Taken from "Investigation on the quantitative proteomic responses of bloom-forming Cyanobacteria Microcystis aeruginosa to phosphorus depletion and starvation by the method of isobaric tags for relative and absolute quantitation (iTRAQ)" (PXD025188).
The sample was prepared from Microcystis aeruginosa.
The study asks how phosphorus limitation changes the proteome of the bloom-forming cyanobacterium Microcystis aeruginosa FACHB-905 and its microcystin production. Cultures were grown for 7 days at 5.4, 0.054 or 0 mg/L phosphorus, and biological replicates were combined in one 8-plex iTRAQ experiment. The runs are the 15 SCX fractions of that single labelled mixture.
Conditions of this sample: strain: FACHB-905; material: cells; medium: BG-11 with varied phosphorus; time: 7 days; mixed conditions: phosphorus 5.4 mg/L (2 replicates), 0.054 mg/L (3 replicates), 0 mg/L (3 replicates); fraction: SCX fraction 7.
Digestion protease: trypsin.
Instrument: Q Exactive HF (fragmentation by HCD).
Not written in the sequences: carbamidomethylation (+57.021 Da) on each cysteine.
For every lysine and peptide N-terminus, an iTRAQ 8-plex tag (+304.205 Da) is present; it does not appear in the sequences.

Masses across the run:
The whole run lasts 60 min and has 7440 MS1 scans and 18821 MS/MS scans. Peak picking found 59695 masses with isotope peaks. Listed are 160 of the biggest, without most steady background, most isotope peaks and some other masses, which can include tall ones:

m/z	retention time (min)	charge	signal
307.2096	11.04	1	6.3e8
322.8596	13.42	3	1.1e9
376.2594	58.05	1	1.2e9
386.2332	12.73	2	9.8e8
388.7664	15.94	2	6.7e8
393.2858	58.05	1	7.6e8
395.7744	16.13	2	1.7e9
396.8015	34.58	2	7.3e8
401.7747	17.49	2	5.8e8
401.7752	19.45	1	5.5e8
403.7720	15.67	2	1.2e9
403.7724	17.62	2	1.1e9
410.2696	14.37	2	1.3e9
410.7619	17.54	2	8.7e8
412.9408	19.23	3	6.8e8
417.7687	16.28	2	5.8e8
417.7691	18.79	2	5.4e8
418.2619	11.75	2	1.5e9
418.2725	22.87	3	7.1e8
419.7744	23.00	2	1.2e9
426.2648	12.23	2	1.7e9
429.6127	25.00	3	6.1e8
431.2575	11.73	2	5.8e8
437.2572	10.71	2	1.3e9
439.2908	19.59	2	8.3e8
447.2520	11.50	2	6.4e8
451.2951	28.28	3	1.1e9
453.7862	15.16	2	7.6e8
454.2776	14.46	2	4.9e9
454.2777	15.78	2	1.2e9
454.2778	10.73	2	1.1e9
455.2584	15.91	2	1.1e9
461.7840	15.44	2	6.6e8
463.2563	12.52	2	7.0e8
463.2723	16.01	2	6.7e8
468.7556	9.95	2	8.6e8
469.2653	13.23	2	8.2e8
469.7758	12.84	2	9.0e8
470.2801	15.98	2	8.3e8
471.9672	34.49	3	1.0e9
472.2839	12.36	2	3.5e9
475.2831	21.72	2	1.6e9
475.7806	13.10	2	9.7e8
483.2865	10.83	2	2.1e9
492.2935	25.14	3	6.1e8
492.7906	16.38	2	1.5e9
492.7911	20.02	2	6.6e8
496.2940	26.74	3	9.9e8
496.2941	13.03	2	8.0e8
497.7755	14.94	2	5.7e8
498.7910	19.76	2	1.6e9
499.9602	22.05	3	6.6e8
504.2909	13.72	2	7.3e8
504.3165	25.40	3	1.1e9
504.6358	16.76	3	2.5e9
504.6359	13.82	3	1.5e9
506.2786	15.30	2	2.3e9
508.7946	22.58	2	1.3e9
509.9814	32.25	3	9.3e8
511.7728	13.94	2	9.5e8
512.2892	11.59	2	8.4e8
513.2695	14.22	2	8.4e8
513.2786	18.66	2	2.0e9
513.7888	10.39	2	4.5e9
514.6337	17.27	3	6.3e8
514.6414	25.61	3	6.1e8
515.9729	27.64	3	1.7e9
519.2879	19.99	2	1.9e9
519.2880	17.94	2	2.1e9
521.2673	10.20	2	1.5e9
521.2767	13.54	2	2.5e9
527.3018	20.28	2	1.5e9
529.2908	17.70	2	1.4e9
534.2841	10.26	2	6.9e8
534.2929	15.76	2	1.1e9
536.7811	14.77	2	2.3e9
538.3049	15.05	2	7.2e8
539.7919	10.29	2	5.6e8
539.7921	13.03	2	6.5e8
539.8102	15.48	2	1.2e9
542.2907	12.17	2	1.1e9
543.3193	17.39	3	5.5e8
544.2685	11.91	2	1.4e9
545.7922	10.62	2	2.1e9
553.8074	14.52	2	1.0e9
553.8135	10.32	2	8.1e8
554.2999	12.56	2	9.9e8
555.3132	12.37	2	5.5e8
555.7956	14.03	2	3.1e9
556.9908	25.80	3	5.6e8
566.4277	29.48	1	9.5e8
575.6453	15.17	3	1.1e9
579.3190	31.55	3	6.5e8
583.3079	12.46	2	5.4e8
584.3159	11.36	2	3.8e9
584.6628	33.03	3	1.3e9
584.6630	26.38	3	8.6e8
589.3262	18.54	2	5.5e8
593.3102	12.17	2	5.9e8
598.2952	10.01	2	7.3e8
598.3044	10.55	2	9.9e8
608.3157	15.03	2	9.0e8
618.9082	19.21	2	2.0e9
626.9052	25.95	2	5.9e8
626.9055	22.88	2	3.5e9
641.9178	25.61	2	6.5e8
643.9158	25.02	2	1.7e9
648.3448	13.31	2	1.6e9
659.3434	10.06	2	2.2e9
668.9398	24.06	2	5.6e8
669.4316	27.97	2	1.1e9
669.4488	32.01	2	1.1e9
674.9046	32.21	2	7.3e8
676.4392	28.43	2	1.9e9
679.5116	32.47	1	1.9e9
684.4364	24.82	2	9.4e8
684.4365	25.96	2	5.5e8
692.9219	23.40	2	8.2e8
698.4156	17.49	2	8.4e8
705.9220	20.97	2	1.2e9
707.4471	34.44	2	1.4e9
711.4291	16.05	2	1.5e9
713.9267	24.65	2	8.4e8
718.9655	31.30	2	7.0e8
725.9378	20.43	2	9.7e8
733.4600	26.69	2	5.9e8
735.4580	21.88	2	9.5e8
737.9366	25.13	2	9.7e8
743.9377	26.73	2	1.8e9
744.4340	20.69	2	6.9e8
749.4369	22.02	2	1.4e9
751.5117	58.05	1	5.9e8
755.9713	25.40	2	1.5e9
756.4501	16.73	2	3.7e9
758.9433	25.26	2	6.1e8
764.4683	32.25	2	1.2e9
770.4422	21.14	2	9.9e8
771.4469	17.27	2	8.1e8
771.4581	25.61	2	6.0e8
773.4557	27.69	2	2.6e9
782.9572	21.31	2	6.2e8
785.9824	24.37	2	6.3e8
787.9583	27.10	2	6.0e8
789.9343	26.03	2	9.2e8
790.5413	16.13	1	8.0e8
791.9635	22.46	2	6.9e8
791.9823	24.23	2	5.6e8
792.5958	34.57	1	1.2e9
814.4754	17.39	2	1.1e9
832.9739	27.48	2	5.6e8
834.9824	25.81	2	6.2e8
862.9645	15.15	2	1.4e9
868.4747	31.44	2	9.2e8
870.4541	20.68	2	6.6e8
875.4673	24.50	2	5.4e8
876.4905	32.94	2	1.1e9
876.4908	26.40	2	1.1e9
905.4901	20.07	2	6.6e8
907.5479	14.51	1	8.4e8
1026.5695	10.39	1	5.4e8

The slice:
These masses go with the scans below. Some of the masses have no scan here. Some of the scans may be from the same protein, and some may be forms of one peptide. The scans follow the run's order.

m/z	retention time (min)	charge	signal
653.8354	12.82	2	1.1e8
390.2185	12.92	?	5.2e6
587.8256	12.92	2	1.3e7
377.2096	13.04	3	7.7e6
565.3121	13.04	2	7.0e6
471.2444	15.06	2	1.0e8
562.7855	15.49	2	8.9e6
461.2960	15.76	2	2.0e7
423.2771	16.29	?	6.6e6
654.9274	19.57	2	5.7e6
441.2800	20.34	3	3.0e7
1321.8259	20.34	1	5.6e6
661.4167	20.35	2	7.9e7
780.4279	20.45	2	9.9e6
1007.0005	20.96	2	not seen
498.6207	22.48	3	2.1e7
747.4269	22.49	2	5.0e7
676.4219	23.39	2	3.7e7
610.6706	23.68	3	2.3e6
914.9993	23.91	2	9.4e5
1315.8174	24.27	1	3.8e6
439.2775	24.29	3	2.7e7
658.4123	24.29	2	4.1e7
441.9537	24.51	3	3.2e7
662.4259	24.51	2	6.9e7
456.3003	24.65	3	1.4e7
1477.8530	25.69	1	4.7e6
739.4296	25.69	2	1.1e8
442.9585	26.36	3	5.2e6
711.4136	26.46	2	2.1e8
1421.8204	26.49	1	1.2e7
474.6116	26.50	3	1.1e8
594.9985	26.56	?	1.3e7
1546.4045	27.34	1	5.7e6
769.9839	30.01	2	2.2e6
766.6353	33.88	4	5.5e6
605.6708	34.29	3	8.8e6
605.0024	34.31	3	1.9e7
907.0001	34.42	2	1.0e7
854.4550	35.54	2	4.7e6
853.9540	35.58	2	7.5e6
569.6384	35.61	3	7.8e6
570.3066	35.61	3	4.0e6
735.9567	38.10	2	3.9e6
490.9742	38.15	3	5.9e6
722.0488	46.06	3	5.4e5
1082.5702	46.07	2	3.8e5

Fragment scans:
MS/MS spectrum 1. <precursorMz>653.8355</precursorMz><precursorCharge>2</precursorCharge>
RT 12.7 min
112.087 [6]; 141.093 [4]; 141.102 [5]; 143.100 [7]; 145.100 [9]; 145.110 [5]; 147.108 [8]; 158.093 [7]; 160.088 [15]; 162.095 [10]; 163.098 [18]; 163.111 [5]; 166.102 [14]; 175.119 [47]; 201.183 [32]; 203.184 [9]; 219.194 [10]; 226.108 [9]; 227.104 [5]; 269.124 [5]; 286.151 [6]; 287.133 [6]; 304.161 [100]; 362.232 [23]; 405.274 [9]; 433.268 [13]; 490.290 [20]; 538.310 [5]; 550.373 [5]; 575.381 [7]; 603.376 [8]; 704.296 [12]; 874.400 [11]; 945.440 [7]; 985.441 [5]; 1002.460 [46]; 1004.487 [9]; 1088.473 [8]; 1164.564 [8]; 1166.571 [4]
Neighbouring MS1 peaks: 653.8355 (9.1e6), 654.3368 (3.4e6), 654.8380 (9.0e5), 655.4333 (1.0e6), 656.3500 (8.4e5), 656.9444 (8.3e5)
Fragment assignments: 304.16 y2 | 175.12 y1 | 362.23 b1 | 490.29 b3 | 433.27 b2 | 704.30 y7 | 874.40 y9 | 405.27 a2 | 603.38 b4 | 945.44 y10 | 158.09 y1-NH3 | 575.38 a4 | 112.09 Imm-R-NH3 | 287.13 y2-NH3 | 286.15 y2-H2O
Match: GAGLGGGNDER, uncertain, 60% / GAGIGGGNDER, uncertain, 40%

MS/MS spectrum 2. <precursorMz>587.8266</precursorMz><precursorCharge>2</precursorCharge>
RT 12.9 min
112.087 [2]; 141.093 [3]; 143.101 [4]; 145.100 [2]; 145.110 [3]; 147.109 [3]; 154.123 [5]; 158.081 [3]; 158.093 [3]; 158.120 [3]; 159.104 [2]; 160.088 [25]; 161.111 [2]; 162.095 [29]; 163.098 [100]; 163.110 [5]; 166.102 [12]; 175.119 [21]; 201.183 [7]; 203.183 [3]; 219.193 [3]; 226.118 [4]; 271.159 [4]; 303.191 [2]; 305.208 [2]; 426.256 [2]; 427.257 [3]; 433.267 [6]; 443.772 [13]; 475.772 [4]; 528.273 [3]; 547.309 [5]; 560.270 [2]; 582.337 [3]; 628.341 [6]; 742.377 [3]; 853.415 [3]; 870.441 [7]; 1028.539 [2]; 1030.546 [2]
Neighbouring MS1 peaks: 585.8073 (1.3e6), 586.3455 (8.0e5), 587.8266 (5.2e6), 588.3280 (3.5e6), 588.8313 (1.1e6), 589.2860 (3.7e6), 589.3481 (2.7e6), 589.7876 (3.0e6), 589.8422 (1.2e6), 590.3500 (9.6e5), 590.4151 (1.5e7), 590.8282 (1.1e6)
Fragment assignments: 175.12 y1 | 433.27 b1 | 628.34 y5 | 547.31 b2 | 742.38 y6 | 158.09 y1-NH3 | 112.09 Imm-R-NH3 | 305.21 whole tag
Match: QNPQLDR, uncertain, 40%

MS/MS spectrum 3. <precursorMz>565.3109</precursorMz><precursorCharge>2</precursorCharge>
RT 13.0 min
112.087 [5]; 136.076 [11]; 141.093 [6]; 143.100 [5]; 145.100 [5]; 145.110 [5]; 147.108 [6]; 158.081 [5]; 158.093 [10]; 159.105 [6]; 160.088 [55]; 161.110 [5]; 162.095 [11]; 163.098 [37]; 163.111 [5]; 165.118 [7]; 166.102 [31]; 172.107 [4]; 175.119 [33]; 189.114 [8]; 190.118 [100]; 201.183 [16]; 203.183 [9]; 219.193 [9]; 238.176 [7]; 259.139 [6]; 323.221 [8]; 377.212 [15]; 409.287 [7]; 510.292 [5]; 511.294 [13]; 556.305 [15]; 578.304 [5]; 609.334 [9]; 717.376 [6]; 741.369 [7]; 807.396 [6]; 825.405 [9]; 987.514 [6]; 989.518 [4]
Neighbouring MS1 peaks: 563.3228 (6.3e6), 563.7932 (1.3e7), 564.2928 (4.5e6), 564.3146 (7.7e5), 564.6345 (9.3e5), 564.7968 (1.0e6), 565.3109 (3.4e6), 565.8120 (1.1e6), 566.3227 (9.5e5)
Fragment assignments: 175.12 y1 | 556.31 parent-H2O++ | 136.08 Imm-Y | 158.09 y1-NH3 | 609.33 y5 | 741.37 b4 | 259.14 y2-NH3 | 112.09 Imm-R-NH3 | 578.30 b3
Match: SEGYLTR, probable, 95%

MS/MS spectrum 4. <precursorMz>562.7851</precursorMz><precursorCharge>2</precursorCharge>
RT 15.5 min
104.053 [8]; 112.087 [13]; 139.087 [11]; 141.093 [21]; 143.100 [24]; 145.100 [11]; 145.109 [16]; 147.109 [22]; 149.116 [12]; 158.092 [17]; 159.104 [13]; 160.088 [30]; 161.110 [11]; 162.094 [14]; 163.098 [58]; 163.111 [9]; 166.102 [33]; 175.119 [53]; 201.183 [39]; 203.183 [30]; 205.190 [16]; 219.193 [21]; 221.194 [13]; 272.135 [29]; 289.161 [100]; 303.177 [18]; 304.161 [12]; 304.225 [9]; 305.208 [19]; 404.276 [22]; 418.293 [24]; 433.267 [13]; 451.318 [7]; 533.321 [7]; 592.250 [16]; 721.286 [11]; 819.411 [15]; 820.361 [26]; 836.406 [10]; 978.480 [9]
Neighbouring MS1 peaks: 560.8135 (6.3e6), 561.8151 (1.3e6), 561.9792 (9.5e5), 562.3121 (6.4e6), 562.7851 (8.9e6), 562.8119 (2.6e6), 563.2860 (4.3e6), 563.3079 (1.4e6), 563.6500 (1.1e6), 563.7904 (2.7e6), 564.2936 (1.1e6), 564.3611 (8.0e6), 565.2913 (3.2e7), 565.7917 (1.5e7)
Fragment assignments: 289.16 y2 | 175.12 y1 | 272.14 y2-NH3 | 404.28 b1 | 158.09 y1-NH3 | 592.25 y5 | 112.09 Imm-R-NH3 | 721.29 y6 | 836.41 b5 | 104.05 Imm-M | 533.32 b2
Match: VEGMDNR, outside chance, 30%

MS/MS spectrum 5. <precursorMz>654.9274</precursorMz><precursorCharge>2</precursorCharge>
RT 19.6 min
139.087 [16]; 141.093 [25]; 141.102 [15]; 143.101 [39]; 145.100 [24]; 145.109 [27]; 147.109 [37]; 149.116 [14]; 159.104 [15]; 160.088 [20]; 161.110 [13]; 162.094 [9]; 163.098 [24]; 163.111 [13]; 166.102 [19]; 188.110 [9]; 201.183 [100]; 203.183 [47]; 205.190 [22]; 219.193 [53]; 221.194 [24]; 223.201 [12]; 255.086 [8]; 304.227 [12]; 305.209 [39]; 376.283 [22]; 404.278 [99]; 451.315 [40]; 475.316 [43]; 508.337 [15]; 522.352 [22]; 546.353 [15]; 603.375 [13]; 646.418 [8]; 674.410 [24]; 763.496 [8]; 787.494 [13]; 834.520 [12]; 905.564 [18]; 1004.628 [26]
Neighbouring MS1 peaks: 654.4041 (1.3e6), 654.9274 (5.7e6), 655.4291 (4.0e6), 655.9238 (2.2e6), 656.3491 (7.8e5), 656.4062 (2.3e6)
Fragment assignments: 404.28 b1 | 475.32 b2 | 451.32 y1 | 305.21 whole tag | 674.41 b5 | 522.35 y2 | 376.28 a1 | 905.56 y7 | 546.35 b3 | 603.38 b4 | 787.49 b6 | 646.42 a5 | 763.50 y5
Match: VAAGAIAK, secure, 99%

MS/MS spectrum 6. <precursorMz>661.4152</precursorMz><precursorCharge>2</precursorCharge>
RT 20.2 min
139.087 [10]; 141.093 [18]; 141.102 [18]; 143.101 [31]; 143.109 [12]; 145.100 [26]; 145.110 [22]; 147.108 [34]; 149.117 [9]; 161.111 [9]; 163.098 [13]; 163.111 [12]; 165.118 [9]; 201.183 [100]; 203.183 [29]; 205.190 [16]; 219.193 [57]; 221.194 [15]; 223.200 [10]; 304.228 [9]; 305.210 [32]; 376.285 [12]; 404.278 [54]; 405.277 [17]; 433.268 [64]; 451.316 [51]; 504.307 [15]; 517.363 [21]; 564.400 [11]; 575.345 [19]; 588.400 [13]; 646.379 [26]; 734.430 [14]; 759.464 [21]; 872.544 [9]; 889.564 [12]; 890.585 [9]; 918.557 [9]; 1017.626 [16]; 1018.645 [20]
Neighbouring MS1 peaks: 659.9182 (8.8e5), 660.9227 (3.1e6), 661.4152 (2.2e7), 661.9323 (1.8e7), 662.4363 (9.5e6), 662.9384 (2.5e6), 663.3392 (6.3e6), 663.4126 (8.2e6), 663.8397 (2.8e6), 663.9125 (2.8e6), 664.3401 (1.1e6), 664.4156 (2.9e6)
Fragment assignments: 404.28 b1 | 451.32 y1 | 305.21 whole tag | 517.36 b2 | 734.43 y4 | 588.40 b3 | 376.29 a1 | 918.56 y6
Match: VLAGPEK, probable, 90%

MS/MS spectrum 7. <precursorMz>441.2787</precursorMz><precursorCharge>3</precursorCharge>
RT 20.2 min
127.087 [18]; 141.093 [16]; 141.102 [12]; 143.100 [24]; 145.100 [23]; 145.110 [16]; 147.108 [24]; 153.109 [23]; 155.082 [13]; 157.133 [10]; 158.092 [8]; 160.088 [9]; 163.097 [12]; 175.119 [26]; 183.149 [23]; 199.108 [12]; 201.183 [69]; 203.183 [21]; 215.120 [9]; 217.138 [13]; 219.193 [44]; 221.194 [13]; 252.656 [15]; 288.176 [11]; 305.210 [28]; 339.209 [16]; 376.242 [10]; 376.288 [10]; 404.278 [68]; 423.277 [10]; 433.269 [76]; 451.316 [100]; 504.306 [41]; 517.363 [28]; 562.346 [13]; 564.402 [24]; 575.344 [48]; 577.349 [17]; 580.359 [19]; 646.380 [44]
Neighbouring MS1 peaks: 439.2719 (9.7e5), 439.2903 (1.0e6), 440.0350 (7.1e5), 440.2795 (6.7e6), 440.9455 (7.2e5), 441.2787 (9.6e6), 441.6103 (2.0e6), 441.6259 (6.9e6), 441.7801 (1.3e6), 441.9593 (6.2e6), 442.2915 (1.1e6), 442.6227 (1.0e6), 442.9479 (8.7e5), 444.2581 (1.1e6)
Same neutral mass as scan 6, at another charge and at about the same time. Shared peaks include that scan's b1, b2 and y1.
Fragment assignments: 451.32 y1 | 404.28 b1 | 305.21 whole tag | 517.36 b2 | 580.36 y2 | 339.21 y3++ | 562.35 y2-H2O | 376.29 a1
Match: VLAGPEK, secure, 98%

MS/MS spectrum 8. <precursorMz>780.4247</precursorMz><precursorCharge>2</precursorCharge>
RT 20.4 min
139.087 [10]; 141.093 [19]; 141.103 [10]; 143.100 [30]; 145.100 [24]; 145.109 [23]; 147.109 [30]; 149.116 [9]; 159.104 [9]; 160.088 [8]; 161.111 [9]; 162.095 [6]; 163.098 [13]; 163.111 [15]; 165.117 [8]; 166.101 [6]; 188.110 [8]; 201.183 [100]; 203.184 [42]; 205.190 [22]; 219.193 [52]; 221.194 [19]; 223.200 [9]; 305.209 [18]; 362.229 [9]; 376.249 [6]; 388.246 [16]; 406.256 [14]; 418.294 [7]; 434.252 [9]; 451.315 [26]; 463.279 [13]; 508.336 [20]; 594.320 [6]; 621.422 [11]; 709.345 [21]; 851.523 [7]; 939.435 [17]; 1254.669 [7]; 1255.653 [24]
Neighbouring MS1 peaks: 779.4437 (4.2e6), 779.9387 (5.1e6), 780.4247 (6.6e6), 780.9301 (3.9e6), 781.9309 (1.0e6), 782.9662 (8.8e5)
Fragment assignments: 451.32 y1 | 709.35 b4 | 508.34 y2 | 305.21 whole tag | 939.44 b6 | 406.26 b1 | 463.28 b2 | 621.42 y3 | 594.32 b3
Match: TGMDTEIGK, secure, 99%

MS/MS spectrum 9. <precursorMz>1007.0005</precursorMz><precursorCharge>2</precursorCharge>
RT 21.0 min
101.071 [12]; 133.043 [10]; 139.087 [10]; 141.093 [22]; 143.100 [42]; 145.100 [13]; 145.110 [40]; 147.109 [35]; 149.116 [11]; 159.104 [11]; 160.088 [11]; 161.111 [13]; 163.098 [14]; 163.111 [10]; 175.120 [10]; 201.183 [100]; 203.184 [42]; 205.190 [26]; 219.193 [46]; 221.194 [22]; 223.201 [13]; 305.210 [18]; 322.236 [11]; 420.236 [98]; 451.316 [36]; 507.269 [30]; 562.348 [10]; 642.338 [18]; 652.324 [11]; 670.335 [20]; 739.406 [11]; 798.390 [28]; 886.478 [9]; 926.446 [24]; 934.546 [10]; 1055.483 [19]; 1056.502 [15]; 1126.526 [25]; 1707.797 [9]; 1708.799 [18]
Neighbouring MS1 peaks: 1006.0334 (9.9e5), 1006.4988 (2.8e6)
Fragment assignments: 420.24 b1 | 451.32 y1 | 507.27 b2 | 798.39 b4 | 1126.53 b7 | 926.45 b5 | 670.34 b3 | 1055.48 b6 | 305.21 whole tag | 642.34 a3 | 101.07 Imm-Q | 739.41 y3 | 652.32 b3-H2O | 562.35 y2-NH3 | 133.04 Imm-C(cam) | 886.48 y4
Match: DSYQQEAFCQK as its M+1 isotope, secure, 99%

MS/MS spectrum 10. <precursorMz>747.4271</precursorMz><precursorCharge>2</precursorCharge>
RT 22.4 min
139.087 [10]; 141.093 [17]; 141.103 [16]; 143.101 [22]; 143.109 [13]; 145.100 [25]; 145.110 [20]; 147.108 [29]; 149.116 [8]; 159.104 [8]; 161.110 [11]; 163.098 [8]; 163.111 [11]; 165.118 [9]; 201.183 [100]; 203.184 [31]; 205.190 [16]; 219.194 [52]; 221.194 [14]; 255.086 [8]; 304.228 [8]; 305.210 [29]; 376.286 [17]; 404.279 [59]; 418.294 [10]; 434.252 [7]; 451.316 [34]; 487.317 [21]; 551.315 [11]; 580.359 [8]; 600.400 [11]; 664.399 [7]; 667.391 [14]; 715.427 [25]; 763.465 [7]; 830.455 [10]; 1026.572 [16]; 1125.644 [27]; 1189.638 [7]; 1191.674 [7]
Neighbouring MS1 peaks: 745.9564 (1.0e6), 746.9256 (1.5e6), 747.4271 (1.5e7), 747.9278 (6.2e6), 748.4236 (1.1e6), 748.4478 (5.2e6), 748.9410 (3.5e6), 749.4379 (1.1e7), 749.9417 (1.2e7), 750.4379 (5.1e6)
Fragment assignments: 404.28 b1 | 451.32 y1 | 305.21 whole tag | 715.43 parent-CH4SO++ | 487.32 b2-CH4SO | 376.29 a1 | 1026.57 y6-CH4SO | 667.39 y3 | 551.32 b2 | 600.40 b3-CH4SO | 830.46 y4 | 580.36 y2 | 763.47 b4-CH4SO | 664.40 b3
Match: VM[Oxidation]LYSEK, secure, 99%

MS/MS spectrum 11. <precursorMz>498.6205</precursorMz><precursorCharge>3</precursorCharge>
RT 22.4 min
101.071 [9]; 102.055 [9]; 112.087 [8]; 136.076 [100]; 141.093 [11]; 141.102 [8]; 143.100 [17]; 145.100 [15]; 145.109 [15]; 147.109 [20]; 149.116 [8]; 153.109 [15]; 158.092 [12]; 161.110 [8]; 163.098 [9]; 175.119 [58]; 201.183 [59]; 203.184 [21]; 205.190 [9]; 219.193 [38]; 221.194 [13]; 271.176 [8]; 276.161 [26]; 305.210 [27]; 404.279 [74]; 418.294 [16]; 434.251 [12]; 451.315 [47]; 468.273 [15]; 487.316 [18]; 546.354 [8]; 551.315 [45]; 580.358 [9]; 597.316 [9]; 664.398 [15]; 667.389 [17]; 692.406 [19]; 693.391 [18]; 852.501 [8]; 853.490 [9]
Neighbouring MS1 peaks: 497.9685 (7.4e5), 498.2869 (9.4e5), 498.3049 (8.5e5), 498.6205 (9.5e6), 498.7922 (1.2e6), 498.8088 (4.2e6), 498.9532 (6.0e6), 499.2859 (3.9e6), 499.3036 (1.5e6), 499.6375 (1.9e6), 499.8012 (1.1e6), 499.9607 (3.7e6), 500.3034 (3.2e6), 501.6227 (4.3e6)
Same neutral mass as scan 10, in a different charge state and at about the same time. The peaks in common include that scan's b1, b2, b3, y1, y2 and y3.
Fragment assignments: 136.08 Imm-Y | 404.28 b1 | 451.32 y1 | 551.32 b2 | 305.21 whole tag | 487.32 b2-CH4SO | 667.39 y3 | 664.40 b3 | 102.06 Imm-E | 580.36 y2
Match: VM[Oxidation]LYSEK, secure, 99%

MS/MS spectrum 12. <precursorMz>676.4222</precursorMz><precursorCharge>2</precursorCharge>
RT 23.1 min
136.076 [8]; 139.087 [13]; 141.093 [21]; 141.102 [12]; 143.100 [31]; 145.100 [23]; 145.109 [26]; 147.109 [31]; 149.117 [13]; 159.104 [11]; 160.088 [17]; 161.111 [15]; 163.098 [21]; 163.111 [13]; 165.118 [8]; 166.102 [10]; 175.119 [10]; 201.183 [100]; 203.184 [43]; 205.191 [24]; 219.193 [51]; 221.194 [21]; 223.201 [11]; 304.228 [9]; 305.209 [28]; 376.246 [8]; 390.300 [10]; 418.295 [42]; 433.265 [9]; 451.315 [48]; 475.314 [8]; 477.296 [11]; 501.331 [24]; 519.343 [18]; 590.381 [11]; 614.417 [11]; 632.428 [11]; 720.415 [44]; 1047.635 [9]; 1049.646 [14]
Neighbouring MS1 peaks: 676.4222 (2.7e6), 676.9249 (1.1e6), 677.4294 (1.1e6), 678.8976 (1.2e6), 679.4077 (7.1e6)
Fragment assignments: 451.32 y1 | 720.42 y4 | 418.30 b1 | 305.21 whole tag | 501.33 b2-H2O | 519.34 b2 | 632.43 b3 | 614.42 b3-H2O | 390.30 a1
Match: ITIPGDK, outside chance, 25%

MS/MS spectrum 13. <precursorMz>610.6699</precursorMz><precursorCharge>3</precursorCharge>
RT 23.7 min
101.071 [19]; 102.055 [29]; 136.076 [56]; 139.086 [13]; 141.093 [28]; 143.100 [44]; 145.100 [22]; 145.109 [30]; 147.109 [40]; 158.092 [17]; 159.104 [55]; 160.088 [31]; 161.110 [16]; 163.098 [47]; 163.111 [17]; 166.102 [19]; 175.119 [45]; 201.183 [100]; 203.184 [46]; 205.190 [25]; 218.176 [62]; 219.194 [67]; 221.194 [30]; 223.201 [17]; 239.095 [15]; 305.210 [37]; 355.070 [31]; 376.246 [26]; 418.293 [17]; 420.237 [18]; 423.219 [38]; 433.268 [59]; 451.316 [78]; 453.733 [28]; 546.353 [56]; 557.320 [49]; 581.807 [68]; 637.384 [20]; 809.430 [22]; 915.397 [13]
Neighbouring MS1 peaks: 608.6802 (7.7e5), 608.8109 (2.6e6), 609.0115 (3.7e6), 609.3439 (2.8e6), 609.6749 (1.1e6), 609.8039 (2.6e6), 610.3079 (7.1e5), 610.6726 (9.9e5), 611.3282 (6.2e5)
Fragment assignments: 451.32 y1 | 433.27 b2 | 546.35 b3 | 305.21 whole tag | 102.06 Imm-E | 376.25 b1 | 637.38 y3 | 101.07 Imm-Q
Match: AGLM[Oxidation]EQLEGEK as its M+1 isotope, secure, 98%

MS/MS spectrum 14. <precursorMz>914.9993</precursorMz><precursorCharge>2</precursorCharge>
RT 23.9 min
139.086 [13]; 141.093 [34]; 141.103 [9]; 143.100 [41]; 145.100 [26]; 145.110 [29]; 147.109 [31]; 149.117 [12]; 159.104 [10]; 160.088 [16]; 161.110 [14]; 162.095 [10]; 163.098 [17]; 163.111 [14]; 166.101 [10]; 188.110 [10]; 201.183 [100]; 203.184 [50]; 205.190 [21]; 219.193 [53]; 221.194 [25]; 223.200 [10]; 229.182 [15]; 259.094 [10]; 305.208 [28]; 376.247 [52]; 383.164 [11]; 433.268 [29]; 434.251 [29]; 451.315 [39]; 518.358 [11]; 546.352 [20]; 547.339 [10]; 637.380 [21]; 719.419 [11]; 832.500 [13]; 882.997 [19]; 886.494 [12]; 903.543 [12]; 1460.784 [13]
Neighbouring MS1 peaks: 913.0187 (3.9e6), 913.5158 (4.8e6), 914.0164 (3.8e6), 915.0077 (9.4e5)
Fragment assignments: 376.25 b1 | 451.32 y1 | 433.27 b2 | 305.21 whole tag | 637.38 y3 | 546.35 b3 | 883.00 parent-CH4SO++ | 886.49 b6-CH4SO | 518.36 a3
Match: AGLM[Oxidation]EQLEGEK, secure, 99%

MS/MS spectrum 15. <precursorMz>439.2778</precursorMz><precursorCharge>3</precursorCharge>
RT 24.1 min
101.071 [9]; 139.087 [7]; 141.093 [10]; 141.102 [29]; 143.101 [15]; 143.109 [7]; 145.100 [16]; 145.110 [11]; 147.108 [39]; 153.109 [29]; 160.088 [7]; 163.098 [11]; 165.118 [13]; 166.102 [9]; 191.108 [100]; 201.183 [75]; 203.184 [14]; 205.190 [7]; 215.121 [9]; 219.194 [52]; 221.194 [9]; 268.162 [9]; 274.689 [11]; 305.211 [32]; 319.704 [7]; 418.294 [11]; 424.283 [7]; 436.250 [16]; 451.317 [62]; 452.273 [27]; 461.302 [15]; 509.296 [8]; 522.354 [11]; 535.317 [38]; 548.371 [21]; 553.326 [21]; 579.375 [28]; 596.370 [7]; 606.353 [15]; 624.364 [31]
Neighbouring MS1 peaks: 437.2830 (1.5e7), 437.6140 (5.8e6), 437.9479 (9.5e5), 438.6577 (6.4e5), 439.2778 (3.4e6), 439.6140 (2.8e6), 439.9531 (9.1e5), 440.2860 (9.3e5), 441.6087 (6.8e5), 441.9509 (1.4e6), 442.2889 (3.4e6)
Fragment assignments: 451.32 y1 | 535.32 b2-H2O | 305.21 whole tag | 624.36 b3 | 579.38 y3 | 553.33 b2 | 606.35 b3-H2O | 522.35 y2 | 424.28 a1 | 596.37 a3
Match: FTAIGAK, secure, 99%

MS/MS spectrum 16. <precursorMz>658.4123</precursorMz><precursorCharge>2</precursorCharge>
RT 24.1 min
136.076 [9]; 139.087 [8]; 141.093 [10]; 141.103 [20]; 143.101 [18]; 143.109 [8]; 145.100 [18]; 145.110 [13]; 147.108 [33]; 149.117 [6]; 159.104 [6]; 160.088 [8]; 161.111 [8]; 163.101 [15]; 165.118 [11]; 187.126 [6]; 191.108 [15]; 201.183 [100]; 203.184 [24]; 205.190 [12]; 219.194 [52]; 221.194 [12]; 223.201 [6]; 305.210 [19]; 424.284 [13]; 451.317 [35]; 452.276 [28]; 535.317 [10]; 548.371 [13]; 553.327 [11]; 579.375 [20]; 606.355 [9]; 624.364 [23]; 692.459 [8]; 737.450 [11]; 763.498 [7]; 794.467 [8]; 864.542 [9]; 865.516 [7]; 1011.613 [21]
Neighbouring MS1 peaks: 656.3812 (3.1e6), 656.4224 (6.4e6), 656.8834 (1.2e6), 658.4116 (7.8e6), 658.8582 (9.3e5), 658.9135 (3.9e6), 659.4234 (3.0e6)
The same neutral mass as scan 15, in a different charge state and at about the same time. Shared peaks include that scan's b2, b3, y1 and y3.
Fragment assignments: 451.32 y1 | 452.28 b1 | 624.36 b3 | 579.38 y3 | 305.21 whole tag | 424.28 a1 | 737.45 b4 | 553.33 b2 | 535.32 b2-H2O | 864.54 y6 | 606.36 b3-H2O | 794.47 b5 | 692.46 y4 | 763.50 y5
Match: FTAIGAK, secure, 99%

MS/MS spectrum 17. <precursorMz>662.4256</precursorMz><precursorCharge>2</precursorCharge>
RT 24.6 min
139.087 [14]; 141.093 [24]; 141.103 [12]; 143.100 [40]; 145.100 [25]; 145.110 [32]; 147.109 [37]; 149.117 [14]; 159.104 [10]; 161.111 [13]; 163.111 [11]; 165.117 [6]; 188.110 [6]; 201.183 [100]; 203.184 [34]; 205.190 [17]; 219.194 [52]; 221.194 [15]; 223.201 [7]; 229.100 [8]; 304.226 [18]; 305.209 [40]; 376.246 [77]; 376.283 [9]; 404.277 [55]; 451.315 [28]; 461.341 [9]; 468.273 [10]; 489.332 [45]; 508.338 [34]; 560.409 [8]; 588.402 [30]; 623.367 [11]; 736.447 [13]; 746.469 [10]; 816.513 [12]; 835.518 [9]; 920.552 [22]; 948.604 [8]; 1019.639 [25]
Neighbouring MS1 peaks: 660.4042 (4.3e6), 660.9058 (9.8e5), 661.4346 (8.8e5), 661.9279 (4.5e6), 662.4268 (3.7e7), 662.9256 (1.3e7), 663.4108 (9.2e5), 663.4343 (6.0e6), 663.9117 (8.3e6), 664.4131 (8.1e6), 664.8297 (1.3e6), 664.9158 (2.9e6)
Fragment assignments: 376.25 b1 | 489.33 b2 | 305.21 whole tag | 508.34 y2 | 588.40 b3 | 451.32 y1 | 736.45 y4 | 816.51 b5 | 623.37 y3 | 461.34 a2 | 835.52 y5 | 948.60 y6 | 560.41 a3
Match: ALVLDGK, secure, 99%

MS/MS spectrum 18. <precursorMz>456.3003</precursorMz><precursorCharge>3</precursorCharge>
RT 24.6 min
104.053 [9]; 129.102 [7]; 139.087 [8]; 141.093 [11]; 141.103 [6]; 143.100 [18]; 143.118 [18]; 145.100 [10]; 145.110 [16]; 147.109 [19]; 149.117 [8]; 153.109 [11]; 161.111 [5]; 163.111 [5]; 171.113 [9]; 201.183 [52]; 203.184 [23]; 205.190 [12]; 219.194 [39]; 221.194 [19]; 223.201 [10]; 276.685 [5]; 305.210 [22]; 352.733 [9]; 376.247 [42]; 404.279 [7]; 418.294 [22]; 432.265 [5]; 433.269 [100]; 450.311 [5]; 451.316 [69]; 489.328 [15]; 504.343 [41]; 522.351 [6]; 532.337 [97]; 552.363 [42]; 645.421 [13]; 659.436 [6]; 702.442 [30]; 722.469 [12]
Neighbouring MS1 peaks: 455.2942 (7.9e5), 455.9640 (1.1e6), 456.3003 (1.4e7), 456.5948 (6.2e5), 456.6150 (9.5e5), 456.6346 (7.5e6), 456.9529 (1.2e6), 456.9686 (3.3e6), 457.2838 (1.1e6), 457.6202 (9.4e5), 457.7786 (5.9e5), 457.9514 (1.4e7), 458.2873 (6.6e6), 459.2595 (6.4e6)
Fragment assignments: 433.27 b2 | 532.34 b3 | 451.32 y1 | 376.25 b1 | 552.36 y2 | 504.34 a3 | 702.44 b5 | 305.21 whole tag | 143.12 internal-IG-CO | 645.42 b4 | 722.47 y4 | 352.73 y4-H2O++ | 171.11 internal-IG | 276.69 y2++
Match: AGVIGLTK, secure, 99%

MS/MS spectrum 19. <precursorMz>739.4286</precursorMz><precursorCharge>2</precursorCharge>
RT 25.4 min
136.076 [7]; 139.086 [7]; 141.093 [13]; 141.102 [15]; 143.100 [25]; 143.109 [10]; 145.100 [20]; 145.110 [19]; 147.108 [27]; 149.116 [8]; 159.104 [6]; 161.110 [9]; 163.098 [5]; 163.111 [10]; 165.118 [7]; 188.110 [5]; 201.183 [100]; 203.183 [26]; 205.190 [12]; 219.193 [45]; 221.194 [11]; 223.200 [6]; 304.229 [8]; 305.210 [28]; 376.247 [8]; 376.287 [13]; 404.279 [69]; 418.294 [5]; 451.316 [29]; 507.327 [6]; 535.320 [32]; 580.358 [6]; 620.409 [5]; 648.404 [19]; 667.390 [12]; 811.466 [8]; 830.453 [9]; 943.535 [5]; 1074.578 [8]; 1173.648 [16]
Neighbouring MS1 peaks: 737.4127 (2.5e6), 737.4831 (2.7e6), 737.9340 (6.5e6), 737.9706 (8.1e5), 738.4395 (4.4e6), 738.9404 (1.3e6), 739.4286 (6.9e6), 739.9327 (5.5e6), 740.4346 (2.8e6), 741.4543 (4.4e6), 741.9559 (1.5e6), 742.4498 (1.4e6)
Relative to scan 10, this peptide measures about 16.00 Da lighter. The peaks in common include scan 10's b1, y1, y2, y3 and y4. Moved by the same mass: scan 10's b2 to 535.32, b3 to 648.40.
Fragment assignments: 404.28 b1 | 535.32 b2 | 451.32 y1 | 305.21 whole tag | 648.40 b3 | 376.29 a1 | 667.39 y3 | 830.45 y4 | 811.47 b4 | 1074.58 y6 | 136.08 Imm-Y | 507.33 a2 | 580.36 y2 | 620.41 a3 | 943.54 y5
Match: VMLYSEK, secure, 99%

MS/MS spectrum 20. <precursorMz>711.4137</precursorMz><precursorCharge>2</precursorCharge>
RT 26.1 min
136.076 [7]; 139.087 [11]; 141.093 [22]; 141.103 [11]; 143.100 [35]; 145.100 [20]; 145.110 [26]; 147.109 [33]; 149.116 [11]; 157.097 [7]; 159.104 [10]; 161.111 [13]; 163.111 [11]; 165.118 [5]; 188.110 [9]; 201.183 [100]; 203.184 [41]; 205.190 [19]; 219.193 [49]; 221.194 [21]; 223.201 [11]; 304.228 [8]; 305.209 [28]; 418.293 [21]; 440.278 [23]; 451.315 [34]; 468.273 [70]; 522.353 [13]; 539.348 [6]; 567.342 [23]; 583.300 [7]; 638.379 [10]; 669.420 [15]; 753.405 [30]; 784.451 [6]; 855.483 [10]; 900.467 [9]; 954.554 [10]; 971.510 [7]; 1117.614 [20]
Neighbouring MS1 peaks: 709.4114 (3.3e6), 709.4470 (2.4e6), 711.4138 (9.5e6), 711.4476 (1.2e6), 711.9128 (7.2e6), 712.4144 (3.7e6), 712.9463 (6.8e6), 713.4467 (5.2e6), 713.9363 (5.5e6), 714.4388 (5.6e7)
Fragment assignments: 468.27 b1 | 451.32 y1 | 753.41 b4 | 305.21 whole tag | 440.28 a1 | 567.34 b2 | 669.42 y3 | 522.35 y2 | 855.48 y5 | 638.38 b3 | 954.55 y6 | 900.47 b5 | 971.51 b6 | 136.08 Imm-Y | 784.45 y4 | 539.35 a2
Match: YVADFAK, secure, 99%

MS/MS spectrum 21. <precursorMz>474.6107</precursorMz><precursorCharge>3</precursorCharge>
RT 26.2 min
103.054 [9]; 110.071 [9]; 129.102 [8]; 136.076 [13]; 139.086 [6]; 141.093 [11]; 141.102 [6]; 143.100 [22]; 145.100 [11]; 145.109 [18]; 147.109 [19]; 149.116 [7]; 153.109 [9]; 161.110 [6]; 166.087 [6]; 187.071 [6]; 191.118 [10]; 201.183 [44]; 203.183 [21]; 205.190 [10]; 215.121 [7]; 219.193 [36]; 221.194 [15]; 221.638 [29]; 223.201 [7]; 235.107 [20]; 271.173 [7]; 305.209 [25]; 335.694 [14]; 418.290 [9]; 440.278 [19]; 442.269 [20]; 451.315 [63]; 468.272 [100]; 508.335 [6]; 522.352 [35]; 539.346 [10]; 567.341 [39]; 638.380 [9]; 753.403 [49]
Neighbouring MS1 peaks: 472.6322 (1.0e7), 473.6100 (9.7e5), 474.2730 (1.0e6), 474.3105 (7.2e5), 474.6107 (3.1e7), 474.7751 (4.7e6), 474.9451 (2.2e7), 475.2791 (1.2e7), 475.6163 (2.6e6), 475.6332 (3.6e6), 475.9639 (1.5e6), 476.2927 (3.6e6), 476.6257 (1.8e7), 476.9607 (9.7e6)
Same neutral mass as scan 20, at another charge and at about the same time. The peaks in common include scan 20's b1, b2, b3, b4, y1 and y2.
Fragment assignments: 468.27 b1 | 451.32 y1 | 753.40 b4 | 567.34 b2 | 522.35 y2 | 305.21 whole tag | 440.28 a1 | 136.08 Imm-Y | 539.35 a2 | 638.38 b3 | 187.07 internal-AD
Match: YVADFAK, secure, 99%

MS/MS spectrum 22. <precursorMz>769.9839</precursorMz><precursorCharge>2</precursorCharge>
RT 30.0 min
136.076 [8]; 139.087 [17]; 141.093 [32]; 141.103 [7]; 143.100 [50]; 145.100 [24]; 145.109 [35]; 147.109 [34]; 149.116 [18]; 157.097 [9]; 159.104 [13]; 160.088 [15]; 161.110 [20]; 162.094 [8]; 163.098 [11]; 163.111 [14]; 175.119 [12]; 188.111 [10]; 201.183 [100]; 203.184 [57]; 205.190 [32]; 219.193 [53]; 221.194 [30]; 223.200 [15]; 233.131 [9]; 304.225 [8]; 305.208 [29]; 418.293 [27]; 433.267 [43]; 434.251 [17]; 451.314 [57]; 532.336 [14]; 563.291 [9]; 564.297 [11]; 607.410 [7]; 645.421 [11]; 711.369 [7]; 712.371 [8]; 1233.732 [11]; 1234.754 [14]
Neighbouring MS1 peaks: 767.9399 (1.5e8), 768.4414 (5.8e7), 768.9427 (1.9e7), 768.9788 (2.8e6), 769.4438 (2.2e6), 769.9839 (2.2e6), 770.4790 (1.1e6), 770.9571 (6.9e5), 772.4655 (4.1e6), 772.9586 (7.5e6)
Fragment assignments: 451.31 y1 | 433.27 b1 | 305.21 whole tag | 532.34 b2 | 645.42 b3 | 607.41 y3
Match: QVLSSLGVK, favoured, 65%

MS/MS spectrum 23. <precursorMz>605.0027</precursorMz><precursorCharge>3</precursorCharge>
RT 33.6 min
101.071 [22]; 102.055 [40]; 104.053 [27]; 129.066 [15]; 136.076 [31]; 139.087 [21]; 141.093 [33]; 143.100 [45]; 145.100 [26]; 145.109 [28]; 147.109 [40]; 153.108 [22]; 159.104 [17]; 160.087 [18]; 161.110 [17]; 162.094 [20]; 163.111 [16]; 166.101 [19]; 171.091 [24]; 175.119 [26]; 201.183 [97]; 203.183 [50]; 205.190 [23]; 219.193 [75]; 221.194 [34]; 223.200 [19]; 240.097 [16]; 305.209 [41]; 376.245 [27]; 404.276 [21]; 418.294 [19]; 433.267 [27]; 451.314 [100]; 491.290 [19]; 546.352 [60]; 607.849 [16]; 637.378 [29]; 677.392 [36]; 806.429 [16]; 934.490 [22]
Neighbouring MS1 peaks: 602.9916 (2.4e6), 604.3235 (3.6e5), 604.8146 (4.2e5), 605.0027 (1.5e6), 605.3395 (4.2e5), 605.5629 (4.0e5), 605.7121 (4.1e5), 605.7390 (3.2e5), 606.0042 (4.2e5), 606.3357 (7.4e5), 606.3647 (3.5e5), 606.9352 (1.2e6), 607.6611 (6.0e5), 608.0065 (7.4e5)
Relative to scan 14, the neutral mass is about 16.00 Da lighter. Shared peaks include scan 14's b1, b2, b3, y1 and y3.
Fragment assignments: 451.31 y1 | 546.35 b3 | 305.21 whole tag | 102.06 Imm-E | 677.39 b4 | 637.38 y3 | 433.27 b2 | 376.25 b1 | 104.05 Imm-M | 934.49 b6 | 101.07 Imm-Q | 806.43 b5
Match: AGLMEQLEGEK, secure, 99%

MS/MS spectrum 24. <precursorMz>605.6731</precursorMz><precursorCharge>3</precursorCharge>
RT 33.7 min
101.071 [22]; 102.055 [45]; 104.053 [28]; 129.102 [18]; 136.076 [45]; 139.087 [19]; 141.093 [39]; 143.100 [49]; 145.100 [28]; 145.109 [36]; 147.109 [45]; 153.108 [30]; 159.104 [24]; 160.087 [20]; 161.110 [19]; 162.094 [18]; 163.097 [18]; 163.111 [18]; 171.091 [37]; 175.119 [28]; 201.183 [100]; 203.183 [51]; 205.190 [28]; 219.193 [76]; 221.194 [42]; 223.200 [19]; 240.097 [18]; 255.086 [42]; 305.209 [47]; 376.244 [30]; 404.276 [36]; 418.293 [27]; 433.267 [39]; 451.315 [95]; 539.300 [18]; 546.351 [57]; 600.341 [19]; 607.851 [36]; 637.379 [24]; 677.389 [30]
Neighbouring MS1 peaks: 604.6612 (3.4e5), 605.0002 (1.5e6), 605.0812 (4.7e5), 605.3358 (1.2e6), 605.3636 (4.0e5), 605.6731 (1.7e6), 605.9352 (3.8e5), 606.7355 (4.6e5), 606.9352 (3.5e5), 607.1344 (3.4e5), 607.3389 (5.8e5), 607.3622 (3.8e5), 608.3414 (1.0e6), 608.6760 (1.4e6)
Fragment assignments: 451.32 y1 | 546.35 b3 | 305.21 whole tag | 102.06 Imm-E | 433.27 b2 | 376.24 b1 | 677.39 b4 | 104.05 Imm-M | 637.38 y3 | 101.07 Imm-Q
Match: AGLMEQLEGEK as its M+2 isotope, secure, 98%

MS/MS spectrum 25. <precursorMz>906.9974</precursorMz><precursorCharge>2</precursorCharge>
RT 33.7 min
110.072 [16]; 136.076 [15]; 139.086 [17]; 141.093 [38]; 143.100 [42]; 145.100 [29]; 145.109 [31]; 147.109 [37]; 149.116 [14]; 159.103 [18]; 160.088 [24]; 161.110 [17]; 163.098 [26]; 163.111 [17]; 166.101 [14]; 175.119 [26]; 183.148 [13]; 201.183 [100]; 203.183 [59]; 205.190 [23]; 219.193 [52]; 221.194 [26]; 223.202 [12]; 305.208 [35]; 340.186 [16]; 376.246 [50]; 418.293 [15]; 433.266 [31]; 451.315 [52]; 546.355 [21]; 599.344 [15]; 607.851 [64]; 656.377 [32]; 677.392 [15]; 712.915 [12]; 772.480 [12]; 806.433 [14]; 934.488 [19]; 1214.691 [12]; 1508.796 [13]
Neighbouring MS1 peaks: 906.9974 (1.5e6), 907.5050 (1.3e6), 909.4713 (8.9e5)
The same neutral mass as scan 23, at another charge and at about the same time. Recurring here: scan 23's b1, b2, b3, b4, b5, b6 and y1.
Fragment assignments: 451.32 y1 | 376.25 b1 | 305.21 whole tag | 433.27 b2 | 546.36 b3 | 934.49 b6 | 677.39 b4 | 806.43 b5
Match: AGLMEQLEGEK, secure, 99%

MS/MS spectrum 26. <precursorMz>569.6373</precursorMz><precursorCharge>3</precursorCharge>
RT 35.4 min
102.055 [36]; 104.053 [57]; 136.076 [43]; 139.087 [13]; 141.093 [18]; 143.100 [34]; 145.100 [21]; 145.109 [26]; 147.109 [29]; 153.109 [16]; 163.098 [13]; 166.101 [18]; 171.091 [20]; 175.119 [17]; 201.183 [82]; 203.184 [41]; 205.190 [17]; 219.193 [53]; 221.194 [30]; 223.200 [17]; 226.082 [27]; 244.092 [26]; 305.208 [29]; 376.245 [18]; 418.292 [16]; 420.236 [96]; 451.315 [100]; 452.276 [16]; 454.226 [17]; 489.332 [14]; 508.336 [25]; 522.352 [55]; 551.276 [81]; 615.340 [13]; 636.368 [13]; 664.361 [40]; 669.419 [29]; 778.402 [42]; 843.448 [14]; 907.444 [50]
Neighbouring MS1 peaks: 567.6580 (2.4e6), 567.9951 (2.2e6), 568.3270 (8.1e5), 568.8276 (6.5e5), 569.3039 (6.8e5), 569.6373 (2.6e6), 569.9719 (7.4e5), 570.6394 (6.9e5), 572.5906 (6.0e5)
Fragment assignments: 451.32 y1 | 420.24 b1 | 551.28 b2 | 104.05 Imm-M | 522.35 y2 | 907.44 b5 | 778.40 b4 | 664.36 b3 | 102.06 Imm-E | 669.42 y3 | 305.21 whole tag | 226.08 internal-NE-H2O | 244.09 internal-NE | 636.37 a3
Match: DMINEMFAK, secure, 99%

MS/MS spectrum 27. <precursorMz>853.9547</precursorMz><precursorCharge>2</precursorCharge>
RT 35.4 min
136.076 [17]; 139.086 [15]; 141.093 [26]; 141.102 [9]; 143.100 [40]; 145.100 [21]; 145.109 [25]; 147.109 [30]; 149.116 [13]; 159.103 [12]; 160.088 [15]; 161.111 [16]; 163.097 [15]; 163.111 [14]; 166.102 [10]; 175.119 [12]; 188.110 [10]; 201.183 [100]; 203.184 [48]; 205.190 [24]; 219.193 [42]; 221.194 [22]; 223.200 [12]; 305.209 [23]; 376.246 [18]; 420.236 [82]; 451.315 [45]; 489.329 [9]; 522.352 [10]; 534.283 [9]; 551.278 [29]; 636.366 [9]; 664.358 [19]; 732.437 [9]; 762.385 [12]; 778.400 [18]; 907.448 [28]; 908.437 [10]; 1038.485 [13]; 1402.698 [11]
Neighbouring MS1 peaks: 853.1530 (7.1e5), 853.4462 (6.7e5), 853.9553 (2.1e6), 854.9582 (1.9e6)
Same neutral mass as scan 26, in a different charge state and at about the same time. Recurring here: scan 26's b1, b2, b3, b4, b5, y1 and y2.
Fragment assignments: 420.24 b1 | 451.32 y1 | 551.28 b2 | 907.45 b5 | 305.21 whole tag | 664.36 b3 | 778.40 b4 | 1038.49 b6 | 522.35 y2 | 636.37 a3
Match: DMINEMFAK, secure, 99%

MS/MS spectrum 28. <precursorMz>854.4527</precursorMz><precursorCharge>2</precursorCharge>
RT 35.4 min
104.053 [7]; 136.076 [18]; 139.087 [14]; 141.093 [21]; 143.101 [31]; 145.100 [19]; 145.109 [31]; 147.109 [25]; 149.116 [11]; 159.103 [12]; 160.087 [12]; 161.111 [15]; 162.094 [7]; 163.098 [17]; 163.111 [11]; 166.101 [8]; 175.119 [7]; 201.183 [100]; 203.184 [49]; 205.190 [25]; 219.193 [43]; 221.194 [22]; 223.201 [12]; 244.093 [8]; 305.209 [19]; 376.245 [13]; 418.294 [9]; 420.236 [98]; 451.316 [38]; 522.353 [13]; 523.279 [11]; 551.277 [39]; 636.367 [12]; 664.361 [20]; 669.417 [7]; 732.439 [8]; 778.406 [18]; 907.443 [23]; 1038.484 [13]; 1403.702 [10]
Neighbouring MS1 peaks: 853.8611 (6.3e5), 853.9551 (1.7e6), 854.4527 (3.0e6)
Fragment assignments: 420.24 b1 | 551.28 b2 | 451.32 y1 | 907.44 b5 | 664.36 b3 | 305.21 whole tag | 778.41 b4 | 1038.48 b6 | 522.35 y2 | 636.37 a3 | 523.28 a2 | 669.42 y3 | 104.05 Imm-M
Match: DMINEMFAK as its M+1 isotope, secure, 99%

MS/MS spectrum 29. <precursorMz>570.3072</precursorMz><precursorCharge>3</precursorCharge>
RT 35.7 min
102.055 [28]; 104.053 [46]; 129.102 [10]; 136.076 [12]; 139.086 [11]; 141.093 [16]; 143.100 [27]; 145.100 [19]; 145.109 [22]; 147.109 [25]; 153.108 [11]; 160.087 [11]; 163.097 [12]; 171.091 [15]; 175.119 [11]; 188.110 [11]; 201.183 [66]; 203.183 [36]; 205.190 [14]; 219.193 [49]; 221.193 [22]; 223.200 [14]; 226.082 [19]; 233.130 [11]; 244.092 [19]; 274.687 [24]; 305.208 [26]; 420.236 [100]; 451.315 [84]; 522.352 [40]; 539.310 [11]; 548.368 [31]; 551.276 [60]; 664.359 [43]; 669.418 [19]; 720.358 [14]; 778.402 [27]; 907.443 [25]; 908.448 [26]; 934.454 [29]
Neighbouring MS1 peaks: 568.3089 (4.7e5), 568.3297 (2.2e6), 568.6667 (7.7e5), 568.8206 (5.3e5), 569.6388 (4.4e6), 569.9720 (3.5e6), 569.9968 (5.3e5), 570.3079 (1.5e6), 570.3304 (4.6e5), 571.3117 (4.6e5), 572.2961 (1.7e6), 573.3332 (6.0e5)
Fragment assignments: 420.24 b1 | 451.32 y1 | 551.28 b2 | 104.05 Imm-M | 664.36 b3 | 522.35 y2 | 102.06 Imm-E | 778.40 b4 | 908.45 b5 M+1 | 305.21 whole tag | 907.44 b5 | 226.08 internal-NE-H2O | 244.09 internal-NE | 669.42 y3
Match: DMINEMFAK as its M+2 isotope, secure, 99%

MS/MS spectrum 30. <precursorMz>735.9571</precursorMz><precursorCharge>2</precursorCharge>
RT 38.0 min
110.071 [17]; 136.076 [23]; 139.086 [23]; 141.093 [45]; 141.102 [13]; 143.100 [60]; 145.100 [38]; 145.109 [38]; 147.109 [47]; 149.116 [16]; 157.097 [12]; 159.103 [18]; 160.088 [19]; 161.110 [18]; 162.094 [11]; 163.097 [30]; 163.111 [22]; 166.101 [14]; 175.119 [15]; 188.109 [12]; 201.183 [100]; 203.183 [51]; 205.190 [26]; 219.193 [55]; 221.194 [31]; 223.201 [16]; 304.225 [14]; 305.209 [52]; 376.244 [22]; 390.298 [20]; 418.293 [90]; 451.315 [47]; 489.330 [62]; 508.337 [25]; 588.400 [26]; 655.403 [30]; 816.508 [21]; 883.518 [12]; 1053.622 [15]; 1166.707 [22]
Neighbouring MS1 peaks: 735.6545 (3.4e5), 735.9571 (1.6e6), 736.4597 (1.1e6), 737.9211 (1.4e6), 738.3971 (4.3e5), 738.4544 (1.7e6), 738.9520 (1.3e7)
Fragment assignments: 418.29 b1 | 489.33 b2 | 305.21 whole tag | 451.32 y1 | 655.40 y3 | 588.40 b3 | 508.34 y2 | 816.51 b5 | 390.30 a1 | 1053.62 y7 | 883.52 y5
Match: IAVLDFGK, secure, 99%

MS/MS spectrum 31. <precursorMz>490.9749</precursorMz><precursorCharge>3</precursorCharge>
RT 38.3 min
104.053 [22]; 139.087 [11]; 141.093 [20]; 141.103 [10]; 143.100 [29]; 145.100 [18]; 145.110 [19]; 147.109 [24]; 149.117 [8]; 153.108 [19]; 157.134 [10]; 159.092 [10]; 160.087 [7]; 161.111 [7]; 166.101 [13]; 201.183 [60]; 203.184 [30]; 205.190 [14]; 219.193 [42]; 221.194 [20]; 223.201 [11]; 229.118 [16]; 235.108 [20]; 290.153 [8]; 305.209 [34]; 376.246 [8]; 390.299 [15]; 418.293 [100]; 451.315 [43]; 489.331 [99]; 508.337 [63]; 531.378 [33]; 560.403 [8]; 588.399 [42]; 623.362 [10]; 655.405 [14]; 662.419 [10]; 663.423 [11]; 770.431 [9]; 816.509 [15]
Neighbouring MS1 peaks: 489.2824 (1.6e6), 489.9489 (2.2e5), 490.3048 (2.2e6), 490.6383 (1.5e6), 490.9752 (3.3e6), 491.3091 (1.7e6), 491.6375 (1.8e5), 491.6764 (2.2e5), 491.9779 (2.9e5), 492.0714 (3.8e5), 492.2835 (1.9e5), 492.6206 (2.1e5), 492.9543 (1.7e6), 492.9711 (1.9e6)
The same neutral mass as scan 30, at another charge and at about the same time. Recurring here: that scan's b1, b2, b3, b5, y1, y2 and y3.
Fragment assignments: 418.29 b1 | 489.33 b2 | 508.34 y2 | 451.32 y1 | 588.40 b3 | 305.21 whole tag | 229.12 internal-LD | 816.51 b5 | 390.30 a1 | 655.41 y3 | 770.43 y4 | 560.40 a3
Match: IAVLDFGK, secure, 99%

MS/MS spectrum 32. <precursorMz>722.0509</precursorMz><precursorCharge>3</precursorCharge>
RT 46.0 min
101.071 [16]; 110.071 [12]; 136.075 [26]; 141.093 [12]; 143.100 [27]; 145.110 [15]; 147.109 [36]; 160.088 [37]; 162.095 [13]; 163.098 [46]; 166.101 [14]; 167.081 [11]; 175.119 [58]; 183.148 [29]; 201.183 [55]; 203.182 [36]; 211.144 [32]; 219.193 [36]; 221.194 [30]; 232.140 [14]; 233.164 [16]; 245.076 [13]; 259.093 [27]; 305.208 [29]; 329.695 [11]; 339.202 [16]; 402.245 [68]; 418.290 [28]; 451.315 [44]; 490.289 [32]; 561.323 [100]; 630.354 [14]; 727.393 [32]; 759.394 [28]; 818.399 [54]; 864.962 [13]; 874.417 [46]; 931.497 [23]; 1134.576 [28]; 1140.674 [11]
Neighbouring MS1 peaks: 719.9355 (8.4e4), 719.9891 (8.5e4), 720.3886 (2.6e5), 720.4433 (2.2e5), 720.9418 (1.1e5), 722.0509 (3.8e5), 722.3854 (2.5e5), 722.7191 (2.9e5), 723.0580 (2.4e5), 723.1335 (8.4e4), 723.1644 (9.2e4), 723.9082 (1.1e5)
Fragment assignments: 561.32 b3 | 402.25 y4 | 175.12 y1 | 818.40 b5 | 874.42 y8 | 490.29 b2 | 1134.58 y10 | 759.39 y7 | 931.50 b6 | 232.14 y2 | 630.35 y6
Match: ANAPCIVFIDEIDAVGR, secure, 99%

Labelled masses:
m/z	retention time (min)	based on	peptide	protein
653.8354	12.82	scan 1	GAGLGGGNDER (I or L uncertain)	ftsH
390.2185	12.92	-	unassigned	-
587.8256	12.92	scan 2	QNPQLDR (only a guess)	Acetyl-CoA synthetase (B0JLR7), if the peptide is right
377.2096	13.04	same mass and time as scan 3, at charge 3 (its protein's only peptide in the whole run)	SEGYLTR	rpsI (rests on one peptide)
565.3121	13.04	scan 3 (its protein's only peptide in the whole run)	SEGYLTR	rpsI (rests on one peptide)
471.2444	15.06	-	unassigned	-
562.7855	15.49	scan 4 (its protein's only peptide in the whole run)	VEGMDNR (only a guess)	Uncharacterized protein (B0JPY5), if the peptide is right (rests on one peptide)
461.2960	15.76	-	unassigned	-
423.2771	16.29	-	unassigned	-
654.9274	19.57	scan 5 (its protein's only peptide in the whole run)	VAAGAIAK	aroC (rests on one peptide)
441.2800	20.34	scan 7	VLAGPEK	ftsH
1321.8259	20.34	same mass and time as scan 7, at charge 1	VLAGPEK	ftsH
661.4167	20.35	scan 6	VLAGPEK	ftsH
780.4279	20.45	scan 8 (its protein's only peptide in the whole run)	TGMDTEIGK	Cation-transporting P-type ATPase (B0JT73) (rests on one peptide)
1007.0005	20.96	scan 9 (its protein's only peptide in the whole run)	DSYQQEAFCQK as its M+1 isotope	NlpC/P60 domain-containing protein (B0JH06) (rests on one peptide)
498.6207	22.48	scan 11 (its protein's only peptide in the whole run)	VM[Oxidation]LYSEK	rplX (rests on one peptide)
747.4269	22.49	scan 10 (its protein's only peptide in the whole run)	VM[Oxidation]LYSEK	rplX (rests on one peptide)
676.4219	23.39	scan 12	ITIPGDK (only a guess)	aroA, if the peptide is right
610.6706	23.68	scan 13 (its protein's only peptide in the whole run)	AGLM[Oxidation]EQLEGEK as its M+1 isotope	BRCT domain-containing protein (B0JQU8) (rests on one peptide)
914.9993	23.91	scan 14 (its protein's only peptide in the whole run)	AGLM[Oxidation]EQLEGEK	BRCT domain-containing protein (B0JQU8) (rests on one peptide)
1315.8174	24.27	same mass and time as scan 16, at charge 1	FTAIGAK	ftsH
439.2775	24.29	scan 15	FTAIGAK	ftsH
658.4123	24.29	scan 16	FTAIGAK	ftsH
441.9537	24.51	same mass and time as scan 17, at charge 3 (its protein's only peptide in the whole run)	ALVLDGK	speE (rests on one peptide)
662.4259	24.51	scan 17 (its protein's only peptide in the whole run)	ALVLDGK	speE (rests on one peptide)
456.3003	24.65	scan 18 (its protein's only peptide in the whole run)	AGVIGLTK	3-oxoacyl-[acyl-carrier-protein] reductase (B0JMC7) (rests on one peptide)
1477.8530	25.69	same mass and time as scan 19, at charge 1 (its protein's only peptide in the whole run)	VMLYSEK	rplX (rests on one peptide)
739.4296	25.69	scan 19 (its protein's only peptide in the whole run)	VMLYSEK	rplX (rests on one peptide)
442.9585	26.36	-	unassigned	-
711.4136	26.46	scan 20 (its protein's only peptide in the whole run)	YVADFAK	rpe (rests on one peptide)
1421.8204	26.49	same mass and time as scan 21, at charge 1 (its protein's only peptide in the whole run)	YVADFAK	rpe (rests on one peptide)
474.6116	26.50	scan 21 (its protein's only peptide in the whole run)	YVADFAK	rpe (rests on one peptide)
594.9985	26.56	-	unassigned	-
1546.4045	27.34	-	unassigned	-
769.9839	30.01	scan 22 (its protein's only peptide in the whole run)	QVLSSLGVK (uncertain)	Glycosyl transferase family 2 (B0JYA3), if the peptide is right (rests on one peptide)
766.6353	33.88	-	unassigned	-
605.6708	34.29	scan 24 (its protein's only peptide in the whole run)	AGLMEQLEGEK as its M+2 isotope	BRCT domain-containing protein (B0JQU8) (rests on one peptide)
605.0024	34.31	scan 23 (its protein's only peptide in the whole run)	AGLMEQLEGEK	BRCT domain-containing protein (B0JQU8) (rests on one peptide)
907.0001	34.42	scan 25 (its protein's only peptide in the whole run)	AGLMEQLEGEK	BRCT domain-containing protein (B0JQU8) (rests on one peptide)
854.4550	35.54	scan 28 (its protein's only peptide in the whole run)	DMINEMFAK as its M+1 isotope	Long-chain-fatty-acid CoA ligase (B0JIZ9) (rests on one peptide)
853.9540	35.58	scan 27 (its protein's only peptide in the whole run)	DMINEMFAK	Long-chain-fatty-acid CoA ligase (B0JIZ9) (rests on one peptide)
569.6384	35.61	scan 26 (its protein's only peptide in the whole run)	DMINEMFAK	Long-chain-fatty-acid CoA ligase (B0JIZ9) (rests on one peptide)
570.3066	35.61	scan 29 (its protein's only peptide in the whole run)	DMINEMFAK as its M+2 isotope	Long-chain-fatty-acid CoA ligase (B0JIZ9) (rests on one peptide)
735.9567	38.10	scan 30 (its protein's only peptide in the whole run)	IAVLDFGK	Amino acid transport system ATP-binding protein (B0JLC0) (rests on one peptide)
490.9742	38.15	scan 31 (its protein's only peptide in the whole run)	IAVLDFGK	Amino acid transport system ATP-binding protein (B0JLC0) (rests on one peptide)
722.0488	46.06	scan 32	ANAPCIVFIDEIDAVGR	ftsH
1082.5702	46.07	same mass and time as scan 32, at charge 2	ANAPCIVFIDEIDAVGR	ftsH

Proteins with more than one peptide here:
- Scans 1, 6, 7, 15, 16 and 32: 4 peptides of ATP-dependent zinc metalloprotease FtsH (ftsH, B0JN40). These scans cover residues 187-193, 252-268, 271-281 and 402-408 of its 617 residues.